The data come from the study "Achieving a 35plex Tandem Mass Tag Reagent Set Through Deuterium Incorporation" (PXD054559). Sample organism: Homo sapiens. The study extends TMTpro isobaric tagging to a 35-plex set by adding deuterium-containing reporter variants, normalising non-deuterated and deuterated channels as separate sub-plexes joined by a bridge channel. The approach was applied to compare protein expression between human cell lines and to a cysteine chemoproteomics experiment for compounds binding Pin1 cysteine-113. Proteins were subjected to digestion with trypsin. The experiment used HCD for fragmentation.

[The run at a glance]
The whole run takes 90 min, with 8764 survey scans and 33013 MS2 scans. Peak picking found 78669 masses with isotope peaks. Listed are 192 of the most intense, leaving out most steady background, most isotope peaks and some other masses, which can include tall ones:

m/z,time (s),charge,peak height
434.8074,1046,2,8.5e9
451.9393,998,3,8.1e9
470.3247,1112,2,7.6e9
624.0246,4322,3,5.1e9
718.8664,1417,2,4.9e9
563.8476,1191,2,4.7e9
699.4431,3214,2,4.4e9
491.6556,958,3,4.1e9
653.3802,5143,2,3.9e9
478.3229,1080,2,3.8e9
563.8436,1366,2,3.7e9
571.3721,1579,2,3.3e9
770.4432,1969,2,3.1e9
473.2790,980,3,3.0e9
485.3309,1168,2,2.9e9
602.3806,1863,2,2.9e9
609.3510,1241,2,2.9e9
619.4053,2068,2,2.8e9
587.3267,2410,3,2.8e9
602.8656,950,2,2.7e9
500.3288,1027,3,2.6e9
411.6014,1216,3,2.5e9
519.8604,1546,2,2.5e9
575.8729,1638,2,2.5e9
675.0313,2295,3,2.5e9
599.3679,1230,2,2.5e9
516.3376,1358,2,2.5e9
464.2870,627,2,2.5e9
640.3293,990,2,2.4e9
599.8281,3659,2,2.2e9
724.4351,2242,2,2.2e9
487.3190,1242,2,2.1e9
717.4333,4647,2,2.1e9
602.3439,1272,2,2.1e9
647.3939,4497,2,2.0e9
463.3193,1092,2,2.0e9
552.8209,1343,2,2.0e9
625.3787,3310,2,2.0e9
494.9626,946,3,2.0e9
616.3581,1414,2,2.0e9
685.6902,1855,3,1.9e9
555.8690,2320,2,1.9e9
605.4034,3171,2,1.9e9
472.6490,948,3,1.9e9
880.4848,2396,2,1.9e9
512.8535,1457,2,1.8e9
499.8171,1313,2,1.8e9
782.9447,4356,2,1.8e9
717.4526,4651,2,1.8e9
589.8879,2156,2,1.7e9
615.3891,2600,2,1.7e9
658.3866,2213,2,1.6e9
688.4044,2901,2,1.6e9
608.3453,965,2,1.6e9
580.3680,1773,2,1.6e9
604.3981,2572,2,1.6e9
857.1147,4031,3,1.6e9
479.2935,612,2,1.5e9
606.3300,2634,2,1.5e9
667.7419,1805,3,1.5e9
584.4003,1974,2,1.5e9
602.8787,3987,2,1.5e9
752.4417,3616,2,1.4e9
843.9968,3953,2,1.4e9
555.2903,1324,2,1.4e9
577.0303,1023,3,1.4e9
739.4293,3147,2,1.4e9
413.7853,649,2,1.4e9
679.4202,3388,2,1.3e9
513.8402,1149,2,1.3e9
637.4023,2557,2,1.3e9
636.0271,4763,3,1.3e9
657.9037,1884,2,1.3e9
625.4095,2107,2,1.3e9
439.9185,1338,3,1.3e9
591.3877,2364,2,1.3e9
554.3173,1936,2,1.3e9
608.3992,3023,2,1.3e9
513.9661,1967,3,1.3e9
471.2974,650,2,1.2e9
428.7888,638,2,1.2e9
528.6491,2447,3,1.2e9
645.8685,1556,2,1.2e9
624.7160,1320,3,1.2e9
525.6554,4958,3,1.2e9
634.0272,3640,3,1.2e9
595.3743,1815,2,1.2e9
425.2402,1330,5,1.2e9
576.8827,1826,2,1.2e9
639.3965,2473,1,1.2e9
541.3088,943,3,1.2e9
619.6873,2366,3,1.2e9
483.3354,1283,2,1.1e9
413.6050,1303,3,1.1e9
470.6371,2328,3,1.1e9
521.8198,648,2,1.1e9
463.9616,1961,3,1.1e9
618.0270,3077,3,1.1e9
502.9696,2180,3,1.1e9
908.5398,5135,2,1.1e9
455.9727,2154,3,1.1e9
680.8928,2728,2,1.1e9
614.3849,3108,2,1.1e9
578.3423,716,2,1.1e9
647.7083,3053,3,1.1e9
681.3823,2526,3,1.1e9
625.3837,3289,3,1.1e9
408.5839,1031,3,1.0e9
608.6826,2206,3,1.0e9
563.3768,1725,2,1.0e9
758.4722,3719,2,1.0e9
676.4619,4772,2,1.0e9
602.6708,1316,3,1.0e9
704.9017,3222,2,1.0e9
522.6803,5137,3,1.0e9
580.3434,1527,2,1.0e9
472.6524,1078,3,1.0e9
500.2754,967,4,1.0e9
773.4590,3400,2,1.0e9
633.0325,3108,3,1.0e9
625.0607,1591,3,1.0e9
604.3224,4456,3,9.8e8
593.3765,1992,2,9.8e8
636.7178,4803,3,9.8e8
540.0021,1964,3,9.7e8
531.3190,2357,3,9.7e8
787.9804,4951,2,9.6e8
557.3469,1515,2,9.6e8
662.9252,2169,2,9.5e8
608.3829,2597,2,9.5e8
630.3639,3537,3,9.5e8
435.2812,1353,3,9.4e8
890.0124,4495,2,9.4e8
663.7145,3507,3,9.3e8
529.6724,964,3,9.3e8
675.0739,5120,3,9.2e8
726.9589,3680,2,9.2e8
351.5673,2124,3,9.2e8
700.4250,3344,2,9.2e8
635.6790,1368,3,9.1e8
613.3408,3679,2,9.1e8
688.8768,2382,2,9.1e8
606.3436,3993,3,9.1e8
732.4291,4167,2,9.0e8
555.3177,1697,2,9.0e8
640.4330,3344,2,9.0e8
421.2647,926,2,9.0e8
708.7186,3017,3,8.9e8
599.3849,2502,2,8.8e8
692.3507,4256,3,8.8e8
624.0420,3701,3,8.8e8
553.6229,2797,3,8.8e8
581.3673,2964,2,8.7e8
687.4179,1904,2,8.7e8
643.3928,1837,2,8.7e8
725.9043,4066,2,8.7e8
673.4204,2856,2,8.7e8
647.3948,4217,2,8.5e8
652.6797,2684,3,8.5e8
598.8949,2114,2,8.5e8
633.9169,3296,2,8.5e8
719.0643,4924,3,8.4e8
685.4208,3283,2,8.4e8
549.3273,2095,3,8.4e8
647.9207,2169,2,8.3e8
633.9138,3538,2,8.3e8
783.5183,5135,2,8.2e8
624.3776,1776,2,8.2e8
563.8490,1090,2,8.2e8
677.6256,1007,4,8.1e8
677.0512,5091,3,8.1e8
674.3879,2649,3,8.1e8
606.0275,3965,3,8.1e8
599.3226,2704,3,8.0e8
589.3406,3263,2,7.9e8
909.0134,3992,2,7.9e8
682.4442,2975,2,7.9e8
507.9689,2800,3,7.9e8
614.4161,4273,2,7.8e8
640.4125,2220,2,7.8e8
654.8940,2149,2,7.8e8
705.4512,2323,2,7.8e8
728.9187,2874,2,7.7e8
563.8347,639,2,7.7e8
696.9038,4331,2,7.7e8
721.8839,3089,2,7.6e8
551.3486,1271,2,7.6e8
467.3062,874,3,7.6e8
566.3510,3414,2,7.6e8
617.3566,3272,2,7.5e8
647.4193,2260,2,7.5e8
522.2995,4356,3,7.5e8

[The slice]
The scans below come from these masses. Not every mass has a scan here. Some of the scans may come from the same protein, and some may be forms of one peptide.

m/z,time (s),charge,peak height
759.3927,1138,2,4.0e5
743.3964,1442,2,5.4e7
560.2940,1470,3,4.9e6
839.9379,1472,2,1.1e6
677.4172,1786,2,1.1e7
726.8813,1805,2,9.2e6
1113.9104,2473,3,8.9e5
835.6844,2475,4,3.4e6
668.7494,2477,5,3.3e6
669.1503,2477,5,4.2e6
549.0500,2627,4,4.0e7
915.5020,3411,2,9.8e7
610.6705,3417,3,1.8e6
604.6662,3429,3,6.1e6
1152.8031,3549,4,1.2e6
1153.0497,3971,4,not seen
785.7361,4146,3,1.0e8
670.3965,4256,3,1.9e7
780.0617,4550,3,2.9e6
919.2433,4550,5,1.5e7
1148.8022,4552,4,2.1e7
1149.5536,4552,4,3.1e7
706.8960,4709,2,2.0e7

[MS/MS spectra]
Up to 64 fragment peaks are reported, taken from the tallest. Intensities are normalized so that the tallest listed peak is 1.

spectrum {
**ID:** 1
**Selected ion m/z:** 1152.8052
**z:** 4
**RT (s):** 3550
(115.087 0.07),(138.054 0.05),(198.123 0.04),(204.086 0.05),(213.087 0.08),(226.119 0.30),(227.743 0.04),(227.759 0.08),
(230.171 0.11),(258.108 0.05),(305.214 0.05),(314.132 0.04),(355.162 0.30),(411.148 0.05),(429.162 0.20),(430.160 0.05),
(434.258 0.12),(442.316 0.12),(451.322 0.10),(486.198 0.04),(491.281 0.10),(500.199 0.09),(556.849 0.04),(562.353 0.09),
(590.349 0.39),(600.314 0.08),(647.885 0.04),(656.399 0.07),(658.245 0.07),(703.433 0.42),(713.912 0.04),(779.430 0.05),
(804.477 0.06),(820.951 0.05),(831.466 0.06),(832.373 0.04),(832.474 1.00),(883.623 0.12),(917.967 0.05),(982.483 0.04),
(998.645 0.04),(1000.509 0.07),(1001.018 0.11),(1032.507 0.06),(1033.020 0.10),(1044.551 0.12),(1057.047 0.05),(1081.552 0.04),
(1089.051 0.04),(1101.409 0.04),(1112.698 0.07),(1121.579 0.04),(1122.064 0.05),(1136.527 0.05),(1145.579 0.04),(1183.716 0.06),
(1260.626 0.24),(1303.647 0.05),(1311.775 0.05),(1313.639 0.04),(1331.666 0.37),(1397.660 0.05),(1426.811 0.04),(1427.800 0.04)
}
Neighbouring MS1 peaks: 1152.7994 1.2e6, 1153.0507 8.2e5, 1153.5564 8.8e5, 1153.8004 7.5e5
Assigned peaks: y1 (451.322); y2 (883.623); y2^2+ (442.316); y3 (998.645); y4 (1112.698); y4^2+ (556.849); y5 (1183.716); y6 (1311.775); y6^2+ (656.399); y7 (1426.811); y7^2+ (713.912); y8^2+ (779.430); y12^2+ (1032.507); y13^2+ (1089.051); b1 (434.258); b2 (491.281); b3 (590.349); b4 (703.433); b5 (832.474); b7 (1044.551); b9 (1260.626); b10 (1331.666); y6-NH3^2+ (647.885); b10-H2O (1313.639); a3 (562.353); a5 (804.477); int. PQ-CO (198.123); int. PD (213.087); int. PQ (226.119); int. QE (258.108); int. PDT (314.132); int. PQE (355.162); int. PDTD (429.162); int. DENA (430.160); int. PDTDA (500.199); whole tag (305.214)
Interpretation: (+304.21)-EGVIEPDTDAPQEMGDENAEITEEM(+15.99)MDQANDK(+304.21)K(+304.21) (uncertain) / (+304.21)-EGVIEPDTDAPQEM(+15.99)GDENAEITEEMMDQANDK(+304.21)K(+304.21) (outside chance) / (+304.21)-EGVIEPDTDAPQEMGDENAEITEEMM(+15.99)DQANDK(+304.21)K(+304.21) (outside chance)
Localization is not certain.
Source protein: Hsc70-interacting protein (ST13, P50502)

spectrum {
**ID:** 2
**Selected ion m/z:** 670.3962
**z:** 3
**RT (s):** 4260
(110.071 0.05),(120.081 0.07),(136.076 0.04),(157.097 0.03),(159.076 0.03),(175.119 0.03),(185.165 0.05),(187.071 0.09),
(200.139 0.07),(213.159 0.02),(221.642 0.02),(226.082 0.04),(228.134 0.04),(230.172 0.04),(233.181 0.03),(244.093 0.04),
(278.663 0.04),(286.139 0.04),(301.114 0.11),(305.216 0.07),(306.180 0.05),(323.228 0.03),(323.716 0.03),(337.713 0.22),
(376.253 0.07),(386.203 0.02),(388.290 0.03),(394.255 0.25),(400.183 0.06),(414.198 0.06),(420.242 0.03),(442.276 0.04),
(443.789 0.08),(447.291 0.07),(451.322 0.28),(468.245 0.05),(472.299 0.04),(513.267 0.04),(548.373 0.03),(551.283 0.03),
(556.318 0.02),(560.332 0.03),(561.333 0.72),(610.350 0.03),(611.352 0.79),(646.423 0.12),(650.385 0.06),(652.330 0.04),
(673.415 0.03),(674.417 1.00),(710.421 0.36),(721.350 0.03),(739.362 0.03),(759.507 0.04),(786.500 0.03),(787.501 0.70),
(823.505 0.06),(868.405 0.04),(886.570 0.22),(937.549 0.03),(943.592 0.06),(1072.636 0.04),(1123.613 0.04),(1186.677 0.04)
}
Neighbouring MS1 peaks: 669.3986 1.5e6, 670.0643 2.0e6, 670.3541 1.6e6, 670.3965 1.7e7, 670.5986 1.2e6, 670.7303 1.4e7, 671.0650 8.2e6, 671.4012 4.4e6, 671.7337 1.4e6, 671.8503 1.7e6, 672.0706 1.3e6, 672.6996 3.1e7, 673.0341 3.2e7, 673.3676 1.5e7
Assigned peaks: y1 (451.322); y2 (611.352); y2^2+ (306.180); y3 (710.421); y4 (823.505); y5 (937.549); y7 (1123.613); b1 (376.253); b2 (447.291); b3 (561.333); b4 (674.417); b5 (787.501); b6 (886.570); b7 (943.592); b8 (1072.636); b9 (1186.677); a4 (646.423); a5 (759.507); int. VG (157.097); int. GE-CO (159.076); int. LV-CO (185.165); int. GE (187.071); int. NI-CO (200.139); int. LV (213.159); int. EN-H2O (226.082); int. NI (228.134); int. EN (244.093); int. VGE (286.139); int. GEN (301.114); int. VGEN (400.183); int. GENL (414.198); whole tag (305.216)
Interpretation: (+304.21)-AANILVGENLVC(+57.02)K(+304.21) (secure)
Source protein: Proto-oncogene tyrosine-protein kinase Src (SRC, P12931) (or a close relative)

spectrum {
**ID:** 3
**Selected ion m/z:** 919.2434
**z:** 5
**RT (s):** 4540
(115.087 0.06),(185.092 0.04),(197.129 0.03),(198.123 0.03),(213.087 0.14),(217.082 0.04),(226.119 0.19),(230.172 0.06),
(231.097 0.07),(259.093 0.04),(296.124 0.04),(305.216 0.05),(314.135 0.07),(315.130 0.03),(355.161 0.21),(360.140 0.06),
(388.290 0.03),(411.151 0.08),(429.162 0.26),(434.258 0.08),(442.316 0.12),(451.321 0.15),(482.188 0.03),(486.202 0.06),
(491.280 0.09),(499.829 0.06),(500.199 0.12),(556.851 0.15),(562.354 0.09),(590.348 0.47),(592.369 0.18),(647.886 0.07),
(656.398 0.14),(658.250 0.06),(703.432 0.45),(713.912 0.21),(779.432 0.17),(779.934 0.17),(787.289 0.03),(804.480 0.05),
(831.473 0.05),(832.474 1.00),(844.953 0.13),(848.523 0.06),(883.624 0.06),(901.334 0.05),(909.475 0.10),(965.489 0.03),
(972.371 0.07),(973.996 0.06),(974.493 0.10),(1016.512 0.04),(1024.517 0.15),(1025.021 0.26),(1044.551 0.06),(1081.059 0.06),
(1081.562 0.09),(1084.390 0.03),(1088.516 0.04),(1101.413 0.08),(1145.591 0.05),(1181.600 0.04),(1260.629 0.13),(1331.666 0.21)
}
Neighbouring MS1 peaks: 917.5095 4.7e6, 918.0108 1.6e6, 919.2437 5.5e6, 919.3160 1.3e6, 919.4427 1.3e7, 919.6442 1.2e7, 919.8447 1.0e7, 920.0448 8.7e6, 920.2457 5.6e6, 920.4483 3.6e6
Assigned peaks: y1 (451.321); y2 (883.624); y2^2+ (442.316); y3^2+ (499.829); y4^2+ (556.851); y5^2+ (592.369); y6^2+ (656.398); y7^2+ (713.912); y8^2+ (779.432); y9^2+ (844.953); y10^2+ (909.475); y11^2+ (973.996); y12^2+ (1024.517); y13^2+ (1081.059); b1 (434.258); b2 (491.280); b3 (590.348); b4 (703.432); b5 (832.474); b7 (1044.551); b9 (1260.629); b10 (1331.666); y6-NH3^2+ (647.886); y11-NH3^2+ (965.489); a3 (562.354); a5 (804.480); int. PD-CO (185.092); int. PQ-CO (198.123); int. PD (213.087); int. DT (217.082); int. PQ (226.119); int. TE (231.097); int. EE (259.093); int. PDT-H2O (296.124); int. PDT (314.135); int. ENA (315.130); int. PQE (355.161); int. TEE (360.140); int. PDTD (429.162); int. PQEM (486.202); int. PDTDA (500.199); int. PQEMGD (658.250); whole tag (305.216); y8^2+ isotope (779.934); y11^2+ isotope (974.493); y12^2+ isotope (1025.021); y13^2+ isotope (1081.562)
Interpretation: (+304.21)-EGVIEPDTDAPQEMGDENAEITEEMMDQANDK(+304.21)K(+304.21) (secure)
Source protein: Hsc70-interacting protein (ST13, P50502)

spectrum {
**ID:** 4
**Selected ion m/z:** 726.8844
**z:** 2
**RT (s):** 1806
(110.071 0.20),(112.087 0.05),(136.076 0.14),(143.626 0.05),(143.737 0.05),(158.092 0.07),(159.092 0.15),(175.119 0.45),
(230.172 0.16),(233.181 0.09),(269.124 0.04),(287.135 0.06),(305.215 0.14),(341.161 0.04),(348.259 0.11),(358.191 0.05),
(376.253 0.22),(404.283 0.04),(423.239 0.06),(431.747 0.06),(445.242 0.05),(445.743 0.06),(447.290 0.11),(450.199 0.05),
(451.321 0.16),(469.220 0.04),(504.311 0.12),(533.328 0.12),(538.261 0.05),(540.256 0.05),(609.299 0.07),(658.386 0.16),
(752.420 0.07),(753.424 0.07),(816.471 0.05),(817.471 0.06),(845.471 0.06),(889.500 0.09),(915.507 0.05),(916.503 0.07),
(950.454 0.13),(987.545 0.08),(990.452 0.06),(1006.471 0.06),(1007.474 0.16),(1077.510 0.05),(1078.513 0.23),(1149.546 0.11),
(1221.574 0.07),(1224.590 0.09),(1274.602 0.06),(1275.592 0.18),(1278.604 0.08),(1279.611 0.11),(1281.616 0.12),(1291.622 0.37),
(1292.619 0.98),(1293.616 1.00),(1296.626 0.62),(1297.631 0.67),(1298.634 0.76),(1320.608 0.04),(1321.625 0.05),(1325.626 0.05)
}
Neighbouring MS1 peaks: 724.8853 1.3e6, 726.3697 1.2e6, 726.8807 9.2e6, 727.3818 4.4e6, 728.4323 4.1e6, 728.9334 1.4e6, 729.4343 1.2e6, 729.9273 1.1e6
Assigned peaks: y1 (175.119); y4 (538.261); y5 (609.299); y9 (1006.471); y10 (1077.510); b1 (376.253); b2 (447.290); b3 (504.311); b5 (658.386); b7 (915.507); y1-NH3 (158.092); y2-NH3 (287.135); y3-NH3 (450.199); a1 (348.259); immonium R-NH3 (112.087); immonium Y (136.076); immonium W (159.092); whole tag (305.215)
Interpretation: (+304.21)-AAGPGWAAYER (secure)
Source protein: Ras GTPase-activating-like protein IQGAP3 (IQGAP3, Q86VI3)

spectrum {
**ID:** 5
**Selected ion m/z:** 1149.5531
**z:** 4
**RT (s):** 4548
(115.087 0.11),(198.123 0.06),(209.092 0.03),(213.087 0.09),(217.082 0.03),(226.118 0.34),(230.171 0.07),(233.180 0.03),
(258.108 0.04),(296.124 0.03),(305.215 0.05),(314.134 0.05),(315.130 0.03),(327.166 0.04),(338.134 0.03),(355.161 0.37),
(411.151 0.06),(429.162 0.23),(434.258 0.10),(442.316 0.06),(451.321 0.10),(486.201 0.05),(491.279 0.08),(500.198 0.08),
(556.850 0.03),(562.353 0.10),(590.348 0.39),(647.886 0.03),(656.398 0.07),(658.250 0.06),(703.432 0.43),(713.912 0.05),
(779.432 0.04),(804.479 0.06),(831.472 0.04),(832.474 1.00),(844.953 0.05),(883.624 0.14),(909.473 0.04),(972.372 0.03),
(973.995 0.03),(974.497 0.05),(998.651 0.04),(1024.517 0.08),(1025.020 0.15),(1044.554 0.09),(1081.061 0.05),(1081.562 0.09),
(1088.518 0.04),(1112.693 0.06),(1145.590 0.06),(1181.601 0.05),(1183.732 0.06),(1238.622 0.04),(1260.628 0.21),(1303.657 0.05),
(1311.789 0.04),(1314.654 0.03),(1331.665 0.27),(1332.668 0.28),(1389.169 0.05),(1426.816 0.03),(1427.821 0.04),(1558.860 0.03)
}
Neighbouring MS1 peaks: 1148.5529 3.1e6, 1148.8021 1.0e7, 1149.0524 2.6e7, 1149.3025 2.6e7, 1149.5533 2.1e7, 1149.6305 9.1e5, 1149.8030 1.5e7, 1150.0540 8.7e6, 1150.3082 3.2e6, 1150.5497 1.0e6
Assigned peaks: y1 (451.321); y2 (883.624); y2^2+ (442.316); y3 (998.651); y4 (1112.693); y4^2+ (556.850); y5 (1183.732); y6 (1311.789); y6^2+ (656.398); y7 (1426.816); y7^2+ (713.912); y8^2+ (779.432); y9^2+ (844.953); y10^2+ (909.473); y11^2+ (973.995); y12^2+ (1024.517); y13^2+ (1081.061); b1 (434.258); b2 (491.279); b3 (590.348); b4 (703.432); b5 (832.474); b7 (1044.554); b9 (1260.628); b10 (1331.665); y6-NH3^2+ (647.886); a3 (562.353); a5 (804.479); int. PQ-CO (198.123); int. PD (213.087); int. DT (217.082); int. PQ (226.118); int. QE (258.108); int. PDT-H2O (296.124); int. PDT (314.134); int. ENA (315.130); int. PQE (355.161); int. PDTD (429.162); int. PQEM (486.201); int. PDTDA (500.198); int. PQEMGD (658.250); whole tag (305.215); y11^2+ isotope (974.497); y12^2+ isotope (1025.020); y13^2+ isotope (1081.562); b10 isotope (1332.668); y7 isotope (1427.821)
Interpretation: (+304.21)-EGVIEPDTDAPQEMGDENAEITEEMMDQANDK(+304.21)K(+304.21) via the M+3 peak (uncertain) / (+304.21)-EGVIEPDTDAPQEMGDEN(+0.98)AEITEEMMDQANDK(+304.21)K(+304.21) via the M+2 peak (uncertain)
A deamidated peptide is hard to tell from a heavier isotope of the unmodified one.
Source protein: Hsc70-interacting protein (ST13, P50502)

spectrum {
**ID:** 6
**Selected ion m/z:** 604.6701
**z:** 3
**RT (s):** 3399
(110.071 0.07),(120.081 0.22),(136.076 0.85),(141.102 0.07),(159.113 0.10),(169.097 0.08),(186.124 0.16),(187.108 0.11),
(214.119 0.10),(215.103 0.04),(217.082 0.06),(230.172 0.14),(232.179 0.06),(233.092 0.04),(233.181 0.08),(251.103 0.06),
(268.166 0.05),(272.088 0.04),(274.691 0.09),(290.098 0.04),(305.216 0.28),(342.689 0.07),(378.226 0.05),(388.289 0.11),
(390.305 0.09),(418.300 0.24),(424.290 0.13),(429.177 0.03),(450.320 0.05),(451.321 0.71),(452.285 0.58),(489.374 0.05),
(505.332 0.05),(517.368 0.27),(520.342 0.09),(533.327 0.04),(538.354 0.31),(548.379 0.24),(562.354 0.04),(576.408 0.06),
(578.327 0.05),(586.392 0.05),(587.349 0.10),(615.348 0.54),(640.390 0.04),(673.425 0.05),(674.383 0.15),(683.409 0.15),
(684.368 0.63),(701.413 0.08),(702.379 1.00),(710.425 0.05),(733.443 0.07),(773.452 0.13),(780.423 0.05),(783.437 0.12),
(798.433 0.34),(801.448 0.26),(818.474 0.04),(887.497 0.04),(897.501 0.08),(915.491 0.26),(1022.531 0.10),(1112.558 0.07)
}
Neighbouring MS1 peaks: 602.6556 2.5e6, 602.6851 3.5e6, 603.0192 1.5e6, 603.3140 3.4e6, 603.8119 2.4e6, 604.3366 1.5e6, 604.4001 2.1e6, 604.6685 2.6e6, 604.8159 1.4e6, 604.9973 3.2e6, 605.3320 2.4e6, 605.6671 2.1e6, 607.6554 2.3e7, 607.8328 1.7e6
Assigned peaks: y1 (451.321); y2 (538.354); y3 (701.413); y4 (798.433); y5 (897.501); b1 (452.285); b2 (615.348); b3 (702.379); b4 (801.448); b5 (915.491); y2-H2O (520.342); y3-H2O (683.409); y4-H2O (780.423); b3-H2O (684.368); b4-H2O (783.437); a1 (424.290); a2 (587.349); a3 (674.383); a4 (773.452); a5 (887.497); int. SV-CO (159.113); int. SV-H2O (169.097); int. VN-CO (186.124); int. SV (187.108); int. VN (214.119); int. YS-H2O (233.092); int. YS (251.103); immonium F (120.081); immonium Y (136.076); whole tag (305.216)
Interpretation: (+304.21)-FYSVNVD(-18.01)YSK(+304.21) (favoured) / (+304.21)-FYSVNVDYS(-18.01)K(+304.21) (outside chance)
Localization is not certain.
Source protein: Cytochrome c oxidase subunit NDUFA4 (NDUFA4, O00483)

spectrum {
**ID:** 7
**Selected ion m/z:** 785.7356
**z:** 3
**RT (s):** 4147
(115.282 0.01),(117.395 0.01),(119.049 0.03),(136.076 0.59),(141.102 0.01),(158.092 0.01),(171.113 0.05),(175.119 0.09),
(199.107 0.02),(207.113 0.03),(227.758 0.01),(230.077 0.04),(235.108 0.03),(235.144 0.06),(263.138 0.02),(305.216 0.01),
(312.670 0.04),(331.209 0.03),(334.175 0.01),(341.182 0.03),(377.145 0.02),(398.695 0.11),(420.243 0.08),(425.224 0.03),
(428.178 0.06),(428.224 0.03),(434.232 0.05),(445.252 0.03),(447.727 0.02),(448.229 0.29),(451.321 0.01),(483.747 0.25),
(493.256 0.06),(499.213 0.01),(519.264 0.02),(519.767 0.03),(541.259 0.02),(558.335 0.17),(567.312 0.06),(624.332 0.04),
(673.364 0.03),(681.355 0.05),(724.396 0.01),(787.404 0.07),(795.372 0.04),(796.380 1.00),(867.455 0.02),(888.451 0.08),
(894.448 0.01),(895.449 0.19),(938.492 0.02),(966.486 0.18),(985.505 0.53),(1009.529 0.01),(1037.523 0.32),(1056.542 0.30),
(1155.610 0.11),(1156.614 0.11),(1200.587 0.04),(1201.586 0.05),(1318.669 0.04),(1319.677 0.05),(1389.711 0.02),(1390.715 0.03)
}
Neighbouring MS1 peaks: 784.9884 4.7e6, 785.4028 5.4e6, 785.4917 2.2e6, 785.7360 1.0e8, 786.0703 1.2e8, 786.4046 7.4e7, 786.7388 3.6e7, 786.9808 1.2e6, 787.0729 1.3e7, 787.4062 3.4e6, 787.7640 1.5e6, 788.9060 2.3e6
Assigned peaks: y1 (175.119); y3 (331.209); y4 (445.252); y5 (558.335); y6 (673.364); y7 (787.404); y8 (888.451); y9 (985.505); y9^2+ (493.256); y10 (1056.542); y11 (1155.610); y12 (1318.669); y13 (1389.711); b1 (420.243); b2 (567.312); b3 (624.332); b4 (681.355); b5 (796.380); b6 (895.449); b7 (966.486); b8 (1037.523); b9 (1200.587); y1-NH3 (158.092); y4-NH3 (428.224); y10-H2O^2+ (519.767); a6 (867.455); a7 (938.492); a8 (1009.529); int. VA (171.113); int. PT (199.107); int. AY-CO (207.113); int. ND (230.077); int. AY (235.108); int. YV-CO (235.144); int. YV (263.138); int. AYV (334.175); int. FGGD (377.145); int. PTND (428.178); int. PTNDL (541.259); immonium Y (136.076); whole tag (305.216); y11 isotope (1156.614); b9 isotope (1201.586); y12 isotope (1319.677)
Interpretation: (+304.21)-DFGGDVAAYVAPTNDLNGVR (secure)
Source protein: Clustered mitochondria protein homolog (CLUH, O75153)

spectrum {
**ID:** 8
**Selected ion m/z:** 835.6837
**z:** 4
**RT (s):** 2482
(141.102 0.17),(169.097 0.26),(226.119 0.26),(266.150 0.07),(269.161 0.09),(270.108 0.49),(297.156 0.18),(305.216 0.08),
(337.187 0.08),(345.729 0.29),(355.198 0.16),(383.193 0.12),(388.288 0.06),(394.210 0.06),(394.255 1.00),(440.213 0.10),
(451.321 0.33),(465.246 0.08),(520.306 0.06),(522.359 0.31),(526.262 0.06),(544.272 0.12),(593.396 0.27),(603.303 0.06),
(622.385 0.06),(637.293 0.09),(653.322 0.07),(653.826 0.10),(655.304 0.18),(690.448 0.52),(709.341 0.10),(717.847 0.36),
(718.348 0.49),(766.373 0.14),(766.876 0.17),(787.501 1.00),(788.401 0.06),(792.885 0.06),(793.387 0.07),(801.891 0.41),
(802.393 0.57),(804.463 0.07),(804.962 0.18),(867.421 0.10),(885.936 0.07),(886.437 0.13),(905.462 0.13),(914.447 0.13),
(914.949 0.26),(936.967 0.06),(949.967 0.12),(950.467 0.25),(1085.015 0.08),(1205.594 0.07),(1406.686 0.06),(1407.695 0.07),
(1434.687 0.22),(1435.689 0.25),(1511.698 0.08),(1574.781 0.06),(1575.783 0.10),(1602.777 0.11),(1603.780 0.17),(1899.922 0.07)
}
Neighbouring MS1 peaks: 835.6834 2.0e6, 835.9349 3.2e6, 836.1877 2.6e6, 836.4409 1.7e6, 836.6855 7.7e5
Assigned peaks: y1 (451.321); y2 (522.359); y3 (593.396); y4 (690.448); y4^2+ (345.729); y5 (787.501); y5^2+ (394.255); b5 (905.462); b9^2+ (653.322); b10 (1434.687); b10^2+ (717.847); b11^2+ (766.373); b12 (1602.777); b12^2+ (801.891); b14^2+ (885.936); b15^2+ (914.447); b16^2+ (949.967); b12-H2O^2+ (792.885); a10 (1406.686); a12 (1574.781); int. PA-CO (141.102); int. PA (169.097); int. QP (226.119); int. PAP (266.150); int. PGD (270.108); int. APAG (297.156); int. PAPA (337.187); int. PGDL (383.193); int. QPPA (394.210); int. PGDLG (440.213); int. PAPAGA (465.246); whole tag (305.216); b9^2+ isotope (653.826); b10^2+ isotope (718.348); b11^2+ isotope (766.876); b12-H2O^2+ isotope (793.387); b12^2+ isotope (802.393); b14^2+ isotope (886.437); b15^2+ isotope (914.949); b16^2+ isotope (950.467); a10 isotope (1407.695); b10 isotope (1435.689); a12 isotope (1575.783); b12 isotope (1603.780)
Interpretation: (+304.21)-DRAEEPMATEPAPAGAPGDLGSQPPAAK(+304.21) (probable)
Source protein: Clustered mitochondria protein homolog (CLUH, O75153)

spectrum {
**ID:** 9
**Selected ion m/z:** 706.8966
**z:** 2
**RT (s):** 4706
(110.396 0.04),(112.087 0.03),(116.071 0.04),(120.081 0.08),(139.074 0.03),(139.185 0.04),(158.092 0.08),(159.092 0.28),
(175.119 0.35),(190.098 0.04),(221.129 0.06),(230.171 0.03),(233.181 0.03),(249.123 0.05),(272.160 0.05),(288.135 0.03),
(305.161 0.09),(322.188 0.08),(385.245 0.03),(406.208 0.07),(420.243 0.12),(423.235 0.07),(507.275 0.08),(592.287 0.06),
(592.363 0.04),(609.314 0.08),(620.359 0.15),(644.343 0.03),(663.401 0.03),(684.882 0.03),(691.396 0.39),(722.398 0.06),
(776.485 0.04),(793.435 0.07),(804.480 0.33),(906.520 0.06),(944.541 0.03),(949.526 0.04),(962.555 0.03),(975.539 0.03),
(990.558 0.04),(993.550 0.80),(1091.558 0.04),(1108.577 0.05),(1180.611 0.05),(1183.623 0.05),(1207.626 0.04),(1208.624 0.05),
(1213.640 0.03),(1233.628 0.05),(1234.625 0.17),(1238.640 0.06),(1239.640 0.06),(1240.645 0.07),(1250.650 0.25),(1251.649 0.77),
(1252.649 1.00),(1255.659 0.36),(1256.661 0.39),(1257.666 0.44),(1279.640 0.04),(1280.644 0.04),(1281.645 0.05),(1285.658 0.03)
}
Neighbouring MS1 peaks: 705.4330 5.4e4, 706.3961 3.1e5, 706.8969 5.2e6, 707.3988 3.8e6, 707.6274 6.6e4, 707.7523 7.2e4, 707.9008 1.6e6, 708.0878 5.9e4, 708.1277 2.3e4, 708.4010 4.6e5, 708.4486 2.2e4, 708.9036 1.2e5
Assigned peaks: y1 (175.119); y2 (322.188); y3 (423.235); y4 (609.314); y4^2+ (305.161); y5 (722.398); y6 (793.435); y7 (906.520); y8 (993.550); b1 (420.243); b2 (507.275); b3 (620.359); b4 (691.396); b5 (804.480); b6 (990.558); y1-NH3 (158.092); y3-NH3 (406.208); y4-NH3 (592.287); y8-H2O (975.539); a3 (592.363); a4 (663.401); a5 (776.485); int. TF-CO (221.129); int. TF (249.123); int. SLA (272.160); int. WT (288.135); int. SLAL (385.245); immonium R-NH3 (112.087); immonium F (120.081); immonium W (159.092)
Interpretation: (+304.21)-DSLALWTFR (secure)
Source protein: TBC1 domain family member 8B (TBC1D8B, Q0IIM8)

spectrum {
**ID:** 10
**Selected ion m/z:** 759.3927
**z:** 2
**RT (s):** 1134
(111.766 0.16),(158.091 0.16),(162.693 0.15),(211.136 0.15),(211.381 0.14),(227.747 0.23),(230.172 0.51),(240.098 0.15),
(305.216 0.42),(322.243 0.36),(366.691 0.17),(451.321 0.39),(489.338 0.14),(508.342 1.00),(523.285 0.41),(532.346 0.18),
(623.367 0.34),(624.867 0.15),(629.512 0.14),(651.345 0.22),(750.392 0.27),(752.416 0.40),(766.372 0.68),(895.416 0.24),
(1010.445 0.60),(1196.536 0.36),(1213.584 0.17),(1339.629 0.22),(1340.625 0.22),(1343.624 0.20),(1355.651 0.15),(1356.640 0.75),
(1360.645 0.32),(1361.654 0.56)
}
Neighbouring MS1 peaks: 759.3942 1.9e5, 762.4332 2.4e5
Assigned peaks: y1 (451.321); y2 (508.342); y3 (623.367); y4 (752.416); b1 (523.285); b2 (651.345); b3 (766.372); b4 (895.416); b5 (1010.445); parent-H2O^2+ (750.392); whole tag (305.216)
Interpretation: (+304.21)-W(+31.99)QDEDGK(+304.21) (probable)
Source protein: Large ribosomal subunit protein uL3 (RPL3, P39023)

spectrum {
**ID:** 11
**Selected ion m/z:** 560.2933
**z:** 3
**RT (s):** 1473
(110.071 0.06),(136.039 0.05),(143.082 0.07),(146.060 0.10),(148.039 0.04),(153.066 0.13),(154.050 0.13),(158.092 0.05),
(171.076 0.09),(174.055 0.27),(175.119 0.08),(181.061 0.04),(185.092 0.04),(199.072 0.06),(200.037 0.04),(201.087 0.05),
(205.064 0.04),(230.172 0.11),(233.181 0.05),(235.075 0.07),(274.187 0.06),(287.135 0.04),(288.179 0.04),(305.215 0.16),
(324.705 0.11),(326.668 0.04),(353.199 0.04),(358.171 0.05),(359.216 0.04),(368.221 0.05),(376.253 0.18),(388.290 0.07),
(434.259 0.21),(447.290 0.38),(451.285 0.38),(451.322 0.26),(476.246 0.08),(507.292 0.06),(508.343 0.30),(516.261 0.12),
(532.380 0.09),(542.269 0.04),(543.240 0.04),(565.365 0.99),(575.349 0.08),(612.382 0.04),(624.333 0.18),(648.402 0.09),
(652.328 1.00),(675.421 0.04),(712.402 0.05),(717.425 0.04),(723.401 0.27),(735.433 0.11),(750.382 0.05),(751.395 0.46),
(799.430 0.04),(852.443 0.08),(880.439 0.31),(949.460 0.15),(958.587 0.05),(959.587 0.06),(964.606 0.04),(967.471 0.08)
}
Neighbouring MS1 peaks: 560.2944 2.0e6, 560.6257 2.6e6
Assigned peaks: y1 (451.322); y2 (508.343); y3 (565.365); y4 (712.402); y5 (799.430); b1 (434.259); b2 (652.328); b3 (751.395); b4 (880.439); b5 (967.471); y4-CH4SO (648.402); y5-CH4SO (735.433); b5-H2O (949.460); a2 (624.333); a3 (723.401); a4 (852.443); int. M(+15.99)G (205.064); int. SM(+15.99) (235.075); whole tag (305.215)
Interpretation: (+304.21)-EW(+31.99)VESM(+15.99)GGK(+304.21) (probable)
Source protein: Hsc70-interacting protein (ST13, P50502) (or a close relative)

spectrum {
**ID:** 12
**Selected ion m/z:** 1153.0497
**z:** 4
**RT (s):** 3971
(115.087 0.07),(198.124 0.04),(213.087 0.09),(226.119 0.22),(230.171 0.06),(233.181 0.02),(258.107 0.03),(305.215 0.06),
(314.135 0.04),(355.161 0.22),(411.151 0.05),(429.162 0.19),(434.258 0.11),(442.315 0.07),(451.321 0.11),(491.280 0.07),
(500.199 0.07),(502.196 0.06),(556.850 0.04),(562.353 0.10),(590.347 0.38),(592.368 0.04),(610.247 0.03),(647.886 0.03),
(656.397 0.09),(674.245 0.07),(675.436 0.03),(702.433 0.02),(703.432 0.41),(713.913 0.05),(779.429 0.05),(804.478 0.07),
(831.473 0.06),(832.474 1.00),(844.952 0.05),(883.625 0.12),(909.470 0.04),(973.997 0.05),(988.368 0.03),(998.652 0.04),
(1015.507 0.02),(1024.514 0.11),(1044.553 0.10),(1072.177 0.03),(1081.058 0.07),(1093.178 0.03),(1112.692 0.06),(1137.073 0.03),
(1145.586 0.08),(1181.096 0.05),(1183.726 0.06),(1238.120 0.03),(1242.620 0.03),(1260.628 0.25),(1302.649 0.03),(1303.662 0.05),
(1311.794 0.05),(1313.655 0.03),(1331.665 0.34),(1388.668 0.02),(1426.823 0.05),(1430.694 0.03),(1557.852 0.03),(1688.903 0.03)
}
Assigned peaks: y1 (451.321); y2 (883.625); y2^2+ (442.315); y3 (998.652); y4 (1112.692); y4^2+ (556.850); y5 (1183.726); y5^2+ (592.368); y6 (1311.794); y6^2+ (656.397); y7 (1426.823); y7^2+ (713.913); y8 (1557.852); y8^2+ (779.429); y9 (1688.903); y9^2+ (844.952); y10^2+ (909.470); y11^2+ (973.997); y12^2+ (1024.514); y13^2+ (1081.058); y15^2+ (1181.096); y16^2+ (1238.120); y17^2+ (1302.649); y19^2+ (1388.668); y23^3+ (1093.178); b1 (434.258); b2 (491.280); b3 (590.347); b4 (703.432); b5 (832.474); b7 (1044.553); b8 (1145.586); b9 (1260.628); b10 (1331.665); y6-NH3^2+ (647.886); y12-H2O^2+ (1015.507); y14-NH3^2+ (1137.073); b9-H2O (1242.620); b10-H2O (1313.655); a3 (562.353); a4 (675.436); a5 (804.478); a10 (1303.662); int. PQ-CO (198.124); int. PD (213.087); int. PQ (226.119); int. QE (258.107); int. PDT (314.135); int. PQE (355.161); int. PDTD (429.162); int. PDTDA (500.199); int. PQEM(+15.99) (502.196); int. PQEM(+15.99)GD (674.245); whole tag (305.215)
Interpretation: (+304.21)-EGVIEPDTDAPQEM(+15.99)GDENAEITEEMMDQANDK(+304.21)K(+304.21) via the M+1 peak (probable)
Source protein: Hsc70-interacting protein (ST13, P50502)

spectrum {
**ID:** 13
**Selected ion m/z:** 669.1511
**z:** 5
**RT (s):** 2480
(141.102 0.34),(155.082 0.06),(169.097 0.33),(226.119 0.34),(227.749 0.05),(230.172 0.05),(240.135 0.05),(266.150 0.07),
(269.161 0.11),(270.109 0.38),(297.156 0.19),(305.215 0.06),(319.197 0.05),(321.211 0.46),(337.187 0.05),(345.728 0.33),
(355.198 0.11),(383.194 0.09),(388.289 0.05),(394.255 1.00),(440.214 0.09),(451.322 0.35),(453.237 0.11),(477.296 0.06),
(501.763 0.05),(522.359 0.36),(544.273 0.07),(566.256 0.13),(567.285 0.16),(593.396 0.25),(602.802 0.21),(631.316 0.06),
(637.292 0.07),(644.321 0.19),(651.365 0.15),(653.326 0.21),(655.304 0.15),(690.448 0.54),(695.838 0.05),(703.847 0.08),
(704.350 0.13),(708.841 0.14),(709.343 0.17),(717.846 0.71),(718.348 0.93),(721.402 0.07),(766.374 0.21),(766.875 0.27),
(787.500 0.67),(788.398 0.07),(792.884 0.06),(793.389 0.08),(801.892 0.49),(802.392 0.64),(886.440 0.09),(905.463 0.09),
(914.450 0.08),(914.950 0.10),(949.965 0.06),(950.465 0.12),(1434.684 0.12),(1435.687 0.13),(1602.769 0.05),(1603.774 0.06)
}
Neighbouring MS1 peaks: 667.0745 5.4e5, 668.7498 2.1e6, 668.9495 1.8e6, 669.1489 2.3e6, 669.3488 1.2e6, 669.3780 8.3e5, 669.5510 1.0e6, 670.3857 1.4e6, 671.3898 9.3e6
Assigned peaks: y1 (451.322); y2 (522.359); y3 (593.396); y4 (690.448); y4^2+ (345.728); y5 (787.500); y5^2+ (394.255); y12^2+ (721.402); b5 (905.463); b5^2+ (453.237); b6^2+ (501.763); b7^2+ (567.285); b8^2+ (602.802); b9^2+ (653.326); b10 (1434.684); b10^2+ (717.846); b11^2+ (766.374); b12 (1602.769); b12^2+ (801.892); b15^2+ (914.450); b16^2+ (949.965); b9-H2O^2+ (644.321); b10-H2O^2+ (708.841); b12-H2O^2+ (792.884); int. PA-CO (141.102); int. PG (155.082); int. PA (169.097); int. QP (226.119); int. APA (240.135); int. PAP (266.150); int. PGD (270.109); int. APAG (297.156); int. PAPA (337.187); int. PGDL (383.194); int. PGDLG (440.214); whole tag (305.215); b10-H2O^2+ isotope (709.343); b10^2+ isotope (718.348); b11^2+ isotope (766.875); b12-H2O^2+ isotope (793.389); b12^2+ isotope (802.392); b15^2+ isotope (914.950); b16^2+ isotope (950.465); b10 isotope (1435.687); b12 isotope (1603.774)
Interpretation: (+304.21)-DRAEEPMATEPAPAGAPGDLGSQPPAAK(+304.21) via the M+2 peak (secure)
Source protein: Clustered mitochondria protein homolog (CLUH, O75153)

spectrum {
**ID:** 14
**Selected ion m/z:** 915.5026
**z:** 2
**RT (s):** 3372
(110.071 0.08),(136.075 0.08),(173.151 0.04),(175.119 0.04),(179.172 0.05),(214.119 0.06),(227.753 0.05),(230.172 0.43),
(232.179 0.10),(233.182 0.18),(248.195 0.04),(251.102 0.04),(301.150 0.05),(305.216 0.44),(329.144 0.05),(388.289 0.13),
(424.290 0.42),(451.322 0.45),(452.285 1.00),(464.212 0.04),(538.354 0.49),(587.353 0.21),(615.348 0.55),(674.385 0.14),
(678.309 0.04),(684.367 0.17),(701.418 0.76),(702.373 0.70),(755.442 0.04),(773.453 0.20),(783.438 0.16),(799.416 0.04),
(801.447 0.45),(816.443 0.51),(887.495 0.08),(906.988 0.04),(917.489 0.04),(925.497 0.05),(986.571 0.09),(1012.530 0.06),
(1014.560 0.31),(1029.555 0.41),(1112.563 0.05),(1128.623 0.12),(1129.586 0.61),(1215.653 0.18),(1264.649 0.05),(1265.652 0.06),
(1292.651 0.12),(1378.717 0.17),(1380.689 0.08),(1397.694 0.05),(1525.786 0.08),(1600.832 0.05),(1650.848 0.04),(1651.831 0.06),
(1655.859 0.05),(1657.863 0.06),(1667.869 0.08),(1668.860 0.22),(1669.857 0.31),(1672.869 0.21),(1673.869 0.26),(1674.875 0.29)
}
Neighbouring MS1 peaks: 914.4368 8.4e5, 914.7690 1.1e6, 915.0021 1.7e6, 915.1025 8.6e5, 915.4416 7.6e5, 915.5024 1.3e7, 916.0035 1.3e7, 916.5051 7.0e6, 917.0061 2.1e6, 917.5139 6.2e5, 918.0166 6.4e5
Assigned peaks: y1 (451.322); y2 (538.354); y3 (701.418); y4 (816.443); y6 (1029.555); y7 (1128.623); y8 (1215.653); y9 (1378.717); b1 (452.285); b2 (615.348); b3 (702.373); b4 (801.447); b6 (1014.560); b7 (1129.586); b8 (1292.651); y4-NH3 (799.416); y6-NH3 (1012.530); b3-H2O (684.367); b4-H2O (783.438); b7-NH3 (1112.563); a1 (424.290); a2 (587.353); a3 (674.385); a4 (773.453); a6 (986.571); a8 (1264.649); parent-NH3^2+ (906.988); int. VN (214.119); int. YS (251.102); int. SVN (301.150); int. NVD (329.144); int. YSVN (464.212); immonium Y (136.075); whole tag (305.216); a8 isotope (1265.652)
Interpretation: (+304.21)-FYSVNVDYSK(+304.21) (secure)
Source protein: Cytochrome c oxidase subunit NDUFA4 (NDUFA4, O00483)

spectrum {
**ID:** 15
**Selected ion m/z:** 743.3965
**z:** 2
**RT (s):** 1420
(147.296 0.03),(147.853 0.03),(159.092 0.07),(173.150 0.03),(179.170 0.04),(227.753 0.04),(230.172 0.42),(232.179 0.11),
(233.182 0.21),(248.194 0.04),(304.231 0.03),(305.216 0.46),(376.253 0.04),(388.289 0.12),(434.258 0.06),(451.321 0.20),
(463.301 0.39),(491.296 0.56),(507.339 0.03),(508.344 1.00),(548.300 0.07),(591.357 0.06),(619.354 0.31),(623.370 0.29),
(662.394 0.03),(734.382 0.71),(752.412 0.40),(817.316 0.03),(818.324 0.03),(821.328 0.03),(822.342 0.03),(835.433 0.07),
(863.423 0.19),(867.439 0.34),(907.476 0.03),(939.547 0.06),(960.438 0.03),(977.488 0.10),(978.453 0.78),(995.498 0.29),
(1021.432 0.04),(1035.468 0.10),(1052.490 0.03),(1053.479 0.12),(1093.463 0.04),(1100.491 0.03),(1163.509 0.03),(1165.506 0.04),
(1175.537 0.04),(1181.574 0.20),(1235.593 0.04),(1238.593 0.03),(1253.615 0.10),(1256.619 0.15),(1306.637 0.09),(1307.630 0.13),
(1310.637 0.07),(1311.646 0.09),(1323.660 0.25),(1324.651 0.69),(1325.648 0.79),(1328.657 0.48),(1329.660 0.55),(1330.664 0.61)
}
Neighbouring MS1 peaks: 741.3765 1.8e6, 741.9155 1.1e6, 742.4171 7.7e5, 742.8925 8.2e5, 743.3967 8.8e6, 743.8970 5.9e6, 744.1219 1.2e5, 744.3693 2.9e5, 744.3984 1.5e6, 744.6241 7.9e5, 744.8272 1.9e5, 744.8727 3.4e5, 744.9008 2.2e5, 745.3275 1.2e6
Against scan 10, this peptide measures about 31.99 Da lighter. Shared peaks include scan 10's y1, y2, y3 and y4. Shifted by that mass: scan 10's b1 to 491.296, b2 to 619.354, b3 to 734.382, b4 to 863.423, b5 to 978.453.
Assigned peaks: y1 (451.321); y2 (508.344); y3 (623.370); y4 (752.412); y5 (867.439); y6 (995.498); b1 (491.296); b2 (619.354); b3 (734.382); b4 (863.423); b5 (978.453); b6 (1035.468); y6-H2O (977.488); b5-H2O (960.438); a1 (463.301); a2 (591.357); a4 (835.433); immonium W (159.092); whole tag (305.216)
Interpretation: (+304.21)-WQDEDGK(+304.21) (secure)
Source protein: Large ribosomal subunit protein uL3 (RPL3, P39023)

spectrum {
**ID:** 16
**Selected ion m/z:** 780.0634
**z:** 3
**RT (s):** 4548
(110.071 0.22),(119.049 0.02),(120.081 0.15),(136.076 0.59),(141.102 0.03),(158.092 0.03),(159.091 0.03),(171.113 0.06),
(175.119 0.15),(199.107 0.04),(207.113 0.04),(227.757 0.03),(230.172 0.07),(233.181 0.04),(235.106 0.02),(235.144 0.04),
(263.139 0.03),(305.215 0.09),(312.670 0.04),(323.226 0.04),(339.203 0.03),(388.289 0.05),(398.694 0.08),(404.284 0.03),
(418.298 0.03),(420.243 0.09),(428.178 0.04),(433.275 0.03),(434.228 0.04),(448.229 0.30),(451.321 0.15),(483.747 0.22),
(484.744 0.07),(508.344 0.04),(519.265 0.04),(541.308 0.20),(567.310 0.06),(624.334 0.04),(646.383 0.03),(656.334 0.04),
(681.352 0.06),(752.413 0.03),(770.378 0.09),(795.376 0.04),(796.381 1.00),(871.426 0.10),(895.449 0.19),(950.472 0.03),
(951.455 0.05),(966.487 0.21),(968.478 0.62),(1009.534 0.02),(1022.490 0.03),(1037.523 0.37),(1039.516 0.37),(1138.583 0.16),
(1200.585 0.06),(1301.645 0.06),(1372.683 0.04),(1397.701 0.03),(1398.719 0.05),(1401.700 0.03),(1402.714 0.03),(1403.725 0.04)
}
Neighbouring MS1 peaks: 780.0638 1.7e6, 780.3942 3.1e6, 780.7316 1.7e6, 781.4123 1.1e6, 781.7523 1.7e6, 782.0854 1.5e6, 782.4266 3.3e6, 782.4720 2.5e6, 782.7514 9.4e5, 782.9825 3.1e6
Relative to scan 7, the neutral mass is about 17.02 Da lighter. The peaks in common include that scan's b3, b4, b5, b6, b7, b8, b9 and y1. Shifted by that mass: that scan's y5 to 541.308, y6 to 656.334, y7 to 770.378, y8 to 871.426, y9 to 968.478.
Assigned peaks: y1 (175.119); y5 (541.308); y6 (656.334); y7 (770.378); y8 (871.426); y9 (968.478); y9^2+ (484.744); y10 (1039.516); y11 (1138.583); y12 (1301.645); y13 (1372.683); b1 (420.243); b2 (567.310); b3 (624.334); b4 (681.352); b5 (796.381); b6 (895.449); b7 (966.487); b8 (1037.523); b9 (1200.585); y1-NH3 (158.092); y9-H2O (950.472); y9-NH3 (951.455); y10-NH3 (1022.490); int. VA (171.113); int. PT (199.107); int. AY-CO (207.113); int. AY (235.106); int. YV-CO (235.144); int. YV (263.139); int. PTND (428.178); immonium F (120.081); immonium Y (136.076); whole tag (305.215)
Interpretation: (+304.21)-DFGGDVAAYVAPTNDLN(-17.03)GVR (favoured)
Source protein: Clustered mitochondria protein homolog (CLUH, O75153), if the peptide is right

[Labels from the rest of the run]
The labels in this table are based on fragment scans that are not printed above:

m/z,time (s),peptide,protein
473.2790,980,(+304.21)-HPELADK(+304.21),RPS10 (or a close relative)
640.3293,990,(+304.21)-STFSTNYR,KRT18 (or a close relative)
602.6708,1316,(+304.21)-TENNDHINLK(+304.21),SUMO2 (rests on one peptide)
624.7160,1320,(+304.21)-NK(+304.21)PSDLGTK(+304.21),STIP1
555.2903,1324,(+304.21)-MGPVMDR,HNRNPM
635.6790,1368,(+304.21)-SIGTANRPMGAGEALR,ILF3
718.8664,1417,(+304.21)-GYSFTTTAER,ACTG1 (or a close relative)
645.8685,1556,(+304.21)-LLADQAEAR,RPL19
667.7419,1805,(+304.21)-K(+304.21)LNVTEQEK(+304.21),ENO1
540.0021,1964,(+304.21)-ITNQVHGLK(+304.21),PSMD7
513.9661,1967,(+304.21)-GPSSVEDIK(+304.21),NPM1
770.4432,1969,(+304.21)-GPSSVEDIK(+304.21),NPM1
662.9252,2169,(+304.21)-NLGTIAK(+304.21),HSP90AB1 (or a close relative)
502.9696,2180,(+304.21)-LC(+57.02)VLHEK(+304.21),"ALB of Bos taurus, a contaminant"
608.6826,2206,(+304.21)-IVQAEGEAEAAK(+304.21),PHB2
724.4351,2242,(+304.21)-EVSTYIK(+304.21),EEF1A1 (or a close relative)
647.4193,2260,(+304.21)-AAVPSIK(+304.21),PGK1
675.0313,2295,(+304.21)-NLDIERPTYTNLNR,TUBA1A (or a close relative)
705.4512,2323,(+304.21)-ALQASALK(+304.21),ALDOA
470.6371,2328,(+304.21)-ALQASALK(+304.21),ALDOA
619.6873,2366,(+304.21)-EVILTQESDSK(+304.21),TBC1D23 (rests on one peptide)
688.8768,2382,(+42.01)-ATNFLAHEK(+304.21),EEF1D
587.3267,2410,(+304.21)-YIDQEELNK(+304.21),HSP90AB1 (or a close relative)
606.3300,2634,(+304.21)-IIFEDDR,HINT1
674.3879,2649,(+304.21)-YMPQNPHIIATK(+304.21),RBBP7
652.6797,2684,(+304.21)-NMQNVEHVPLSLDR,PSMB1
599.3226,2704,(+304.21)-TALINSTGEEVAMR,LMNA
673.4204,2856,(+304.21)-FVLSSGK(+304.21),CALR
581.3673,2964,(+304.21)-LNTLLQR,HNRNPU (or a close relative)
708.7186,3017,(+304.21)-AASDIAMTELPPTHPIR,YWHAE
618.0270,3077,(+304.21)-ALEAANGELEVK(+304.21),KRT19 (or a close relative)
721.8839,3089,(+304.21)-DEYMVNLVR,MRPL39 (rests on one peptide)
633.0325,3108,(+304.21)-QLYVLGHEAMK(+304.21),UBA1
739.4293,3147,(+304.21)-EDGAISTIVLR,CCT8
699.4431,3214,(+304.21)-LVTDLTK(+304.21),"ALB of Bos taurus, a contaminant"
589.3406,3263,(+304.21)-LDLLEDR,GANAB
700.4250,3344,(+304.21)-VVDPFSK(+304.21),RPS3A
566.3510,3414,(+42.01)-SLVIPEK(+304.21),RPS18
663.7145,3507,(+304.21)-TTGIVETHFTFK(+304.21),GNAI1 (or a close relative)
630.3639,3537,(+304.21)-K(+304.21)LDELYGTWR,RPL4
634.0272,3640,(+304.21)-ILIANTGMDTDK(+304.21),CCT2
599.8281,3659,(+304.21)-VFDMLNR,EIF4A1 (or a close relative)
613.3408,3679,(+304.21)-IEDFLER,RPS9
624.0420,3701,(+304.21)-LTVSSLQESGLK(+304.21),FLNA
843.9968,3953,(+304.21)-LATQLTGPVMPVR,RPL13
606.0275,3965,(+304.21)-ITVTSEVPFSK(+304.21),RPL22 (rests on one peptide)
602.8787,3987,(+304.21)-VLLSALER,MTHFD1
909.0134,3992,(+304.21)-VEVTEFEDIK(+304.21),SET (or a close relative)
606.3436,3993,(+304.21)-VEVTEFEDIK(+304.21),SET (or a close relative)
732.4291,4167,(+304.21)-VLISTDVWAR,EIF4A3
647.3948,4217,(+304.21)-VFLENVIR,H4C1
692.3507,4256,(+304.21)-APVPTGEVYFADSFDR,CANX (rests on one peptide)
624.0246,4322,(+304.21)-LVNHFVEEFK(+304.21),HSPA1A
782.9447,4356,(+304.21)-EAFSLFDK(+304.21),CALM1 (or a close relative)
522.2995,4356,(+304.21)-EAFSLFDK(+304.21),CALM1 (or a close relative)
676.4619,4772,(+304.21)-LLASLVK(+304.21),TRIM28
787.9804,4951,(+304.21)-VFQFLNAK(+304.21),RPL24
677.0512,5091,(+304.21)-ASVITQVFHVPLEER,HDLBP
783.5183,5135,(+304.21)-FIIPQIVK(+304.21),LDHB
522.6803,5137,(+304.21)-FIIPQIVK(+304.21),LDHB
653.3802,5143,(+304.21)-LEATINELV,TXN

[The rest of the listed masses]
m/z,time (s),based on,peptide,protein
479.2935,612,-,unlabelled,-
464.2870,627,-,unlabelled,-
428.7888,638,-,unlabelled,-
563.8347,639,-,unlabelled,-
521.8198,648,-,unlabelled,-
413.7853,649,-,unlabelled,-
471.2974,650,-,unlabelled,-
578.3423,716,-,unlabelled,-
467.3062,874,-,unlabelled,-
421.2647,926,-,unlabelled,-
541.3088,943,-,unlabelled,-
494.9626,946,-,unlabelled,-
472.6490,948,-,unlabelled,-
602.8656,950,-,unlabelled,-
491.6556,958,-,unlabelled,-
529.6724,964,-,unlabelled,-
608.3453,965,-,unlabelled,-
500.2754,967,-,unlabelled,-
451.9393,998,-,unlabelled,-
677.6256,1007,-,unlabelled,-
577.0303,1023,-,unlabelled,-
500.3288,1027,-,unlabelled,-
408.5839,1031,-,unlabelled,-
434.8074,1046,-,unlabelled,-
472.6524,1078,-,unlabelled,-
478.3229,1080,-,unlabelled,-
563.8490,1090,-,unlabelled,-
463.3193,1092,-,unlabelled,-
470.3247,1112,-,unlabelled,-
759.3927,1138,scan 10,(+304.21)-W(+31.99)QDEDGK(+304.21),RPL3
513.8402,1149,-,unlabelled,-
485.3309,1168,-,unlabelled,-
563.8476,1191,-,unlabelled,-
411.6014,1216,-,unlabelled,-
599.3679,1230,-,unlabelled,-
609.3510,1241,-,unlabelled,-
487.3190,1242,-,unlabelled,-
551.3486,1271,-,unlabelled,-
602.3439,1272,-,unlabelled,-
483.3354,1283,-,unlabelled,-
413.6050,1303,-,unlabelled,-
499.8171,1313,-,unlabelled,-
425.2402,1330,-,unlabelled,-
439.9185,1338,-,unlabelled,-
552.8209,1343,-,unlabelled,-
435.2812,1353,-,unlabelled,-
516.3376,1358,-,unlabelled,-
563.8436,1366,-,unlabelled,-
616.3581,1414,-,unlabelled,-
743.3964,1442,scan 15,(+304.21)-WQDEDGK(+304.21),RPL3
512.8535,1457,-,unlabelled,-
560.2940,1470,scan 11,(+304.21)-EW(+31.99)VESM(+15.99)GGK(+304.21),ST13 (or a close relative)
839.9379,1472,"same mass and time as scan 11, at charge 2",(+304.21)-EW(+31.99)VESM(+15.99)GGK(+304.21),ST13 (or a close relative)
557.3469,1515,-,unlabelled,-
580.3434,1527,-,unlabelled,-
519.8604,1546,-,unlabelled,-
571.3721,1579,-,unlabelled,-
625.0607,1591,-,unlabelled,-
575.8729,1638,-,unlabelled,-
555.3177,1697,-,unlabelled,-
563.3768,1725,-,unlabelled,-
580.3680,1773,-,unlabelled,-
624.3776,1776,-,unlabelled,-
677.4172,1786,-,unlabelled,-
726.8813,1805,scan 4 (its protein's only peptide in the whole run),(+304.21)-AAGPGWAAYER,IQGAP3 (rests on one peptide)
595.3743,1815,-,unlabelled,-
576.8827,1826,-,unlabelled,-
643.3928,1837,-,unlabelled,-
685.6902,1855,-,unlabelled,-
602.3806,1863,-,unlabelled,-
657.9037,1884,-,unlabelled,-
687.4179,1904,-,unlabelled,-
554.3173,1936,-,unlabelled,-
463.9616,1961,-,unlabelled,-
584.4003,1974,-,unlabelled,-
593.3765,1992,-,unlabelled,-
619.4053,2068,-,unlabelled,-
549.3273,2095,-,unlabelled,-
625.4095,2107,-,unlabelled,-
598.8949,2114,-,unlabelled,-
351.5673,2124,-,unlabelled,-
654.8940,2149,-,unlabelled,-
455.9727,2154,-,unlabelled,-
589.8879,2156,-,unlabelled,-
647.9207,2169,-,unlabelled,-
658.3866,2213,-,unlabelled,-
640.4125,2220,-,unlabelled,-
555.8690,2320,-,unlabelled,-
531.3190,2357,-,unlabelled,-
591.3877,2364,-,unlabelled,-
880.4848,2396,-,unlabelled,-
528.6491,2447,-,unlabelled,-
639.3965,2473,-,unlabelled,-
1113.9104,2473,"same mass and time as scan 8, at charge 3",(+304.21)-DRAEEPMATEPAPAGAPGDLGSQPPAAK(+304.21),CLUH
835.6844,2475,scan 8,(+304.21)-DRAEEPMATEPAPAGAPGDLGSQPPAAK(+304.21),CLUH
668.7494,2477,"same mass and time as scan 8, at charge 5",(+304.21)-DRAEEPMATEPAPAGAPGDLGSQPPAAK(+304.21),CLUH
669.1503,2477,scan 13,(+304.21)-DRAEEPMATEPAPAGAPGDLGSQPPAAK(+304.21) via the M+2 peak,CLUH
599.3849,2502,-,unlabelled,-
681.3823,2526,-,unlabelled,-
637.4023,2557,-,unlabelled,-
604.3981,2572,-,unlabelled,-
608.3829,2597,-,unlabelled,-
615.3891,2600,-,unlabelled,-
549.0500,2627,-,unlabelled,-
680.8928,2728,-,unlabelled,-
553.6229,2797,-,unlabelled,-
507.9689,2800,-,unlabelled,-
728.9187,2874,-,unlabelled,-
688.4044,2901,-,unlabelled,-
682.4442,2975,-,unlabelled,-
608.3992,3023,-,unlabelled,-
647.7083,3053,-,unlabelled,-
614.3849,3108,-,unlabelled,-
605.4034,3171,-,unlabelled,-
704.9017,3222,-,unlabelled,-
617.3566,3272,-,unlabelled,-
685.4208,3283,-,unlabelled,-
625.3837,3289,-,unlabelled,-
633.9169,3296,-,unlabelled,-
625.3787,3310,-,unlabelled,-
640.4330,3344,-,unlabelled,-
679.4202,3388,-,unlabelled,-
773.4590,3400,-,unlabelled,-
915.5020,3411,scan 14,(+304.21)-FYSVNVDYSK(+304.21),NDUFA4
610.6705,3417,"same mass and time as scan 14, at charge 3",(+304.21)-FYSVNVDYSK(+304.21),NDUFA4
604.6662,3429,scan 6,(+304.21)-FYSVNVD(-18.01)YSK(+304.21) (site uncertain),NDUFA4
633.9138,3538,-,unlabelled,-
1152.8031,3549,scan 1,(+304.21)-EGVIEPDTDAPQEMGDENAEITEEM(+15.99)MDQANDK(+304.21)K(+304.21) (site uncertain),ST13
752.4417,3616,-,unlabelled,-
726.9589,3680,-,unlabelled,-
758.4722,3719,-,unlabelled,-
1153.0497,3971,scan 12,(+304.21)-EGVIEPDTDAPQEM(+15.99)GDENAEITEEMMDQANDK(+304.21)K(+304.21) via the M+1 peak,ST13
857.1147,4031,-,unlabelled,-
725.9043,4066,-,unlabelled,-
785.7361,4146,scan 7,(+304.21)-DFGGDVAAYVAPTNDLNGVR,CLUH
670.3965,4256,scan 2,(+304.21)-AANILVGENLVC(+57.02)K(+304.21),SRC (or a close relative)
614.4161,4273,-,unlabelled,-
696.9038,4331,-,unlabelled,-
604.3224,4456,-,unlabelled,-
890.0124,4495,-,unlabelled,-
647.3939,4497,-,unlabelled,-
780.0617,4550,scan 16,(+304.21)-DFGGDVAAYVAPTNDLN(-17.03)GVR (uncertain),"CLUH, if the peptide is right"
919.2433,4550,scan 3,(+304.21)-EGVIEPDTDAPQEMGDENAEITEEMMDQANDK(+304.21)K(+304.21),ST13
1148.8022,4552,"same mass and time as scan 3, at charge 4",(+304.21)-EGVIEPDTDAPQEMGDENAEITEEMMDQANDK(+304.21)K(+304.21),ST13
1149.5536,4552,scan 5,(+304.21)-EGVIEPDTDAPQEMGDENAEITEEMMDQANDK(+304.21)K(+304.21) via the M+3 peak (uncertain),ST13
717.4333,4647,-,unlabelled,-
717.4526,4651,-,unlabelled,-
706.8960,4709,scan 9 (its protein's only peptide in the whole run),(+304.21)-DSLALWTFR,TBC1D8B (rests on one peptide)
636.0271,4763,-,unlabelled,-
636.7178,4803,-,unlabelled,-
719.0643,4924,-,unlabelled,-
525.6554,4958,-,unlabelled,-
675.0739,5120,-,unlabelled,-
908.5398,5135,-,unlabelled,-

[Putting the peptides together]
- Scans 1, 3, 5, 11 and 12: 2 peptides of Hsc70-interacting protein (ST13, P50502). These scans cover residues 33-41 and 86-118 of its 369 residues. 1 of the peptides could also come from a close relative.
- Scans 7, 8 and 13: 2 peptides of Clustered mitochondria protein homolog (CLUH, O75153). These scans cover residues 438-457 and 1274-1301 of its 1309 residues. Scan 16 may belong here too.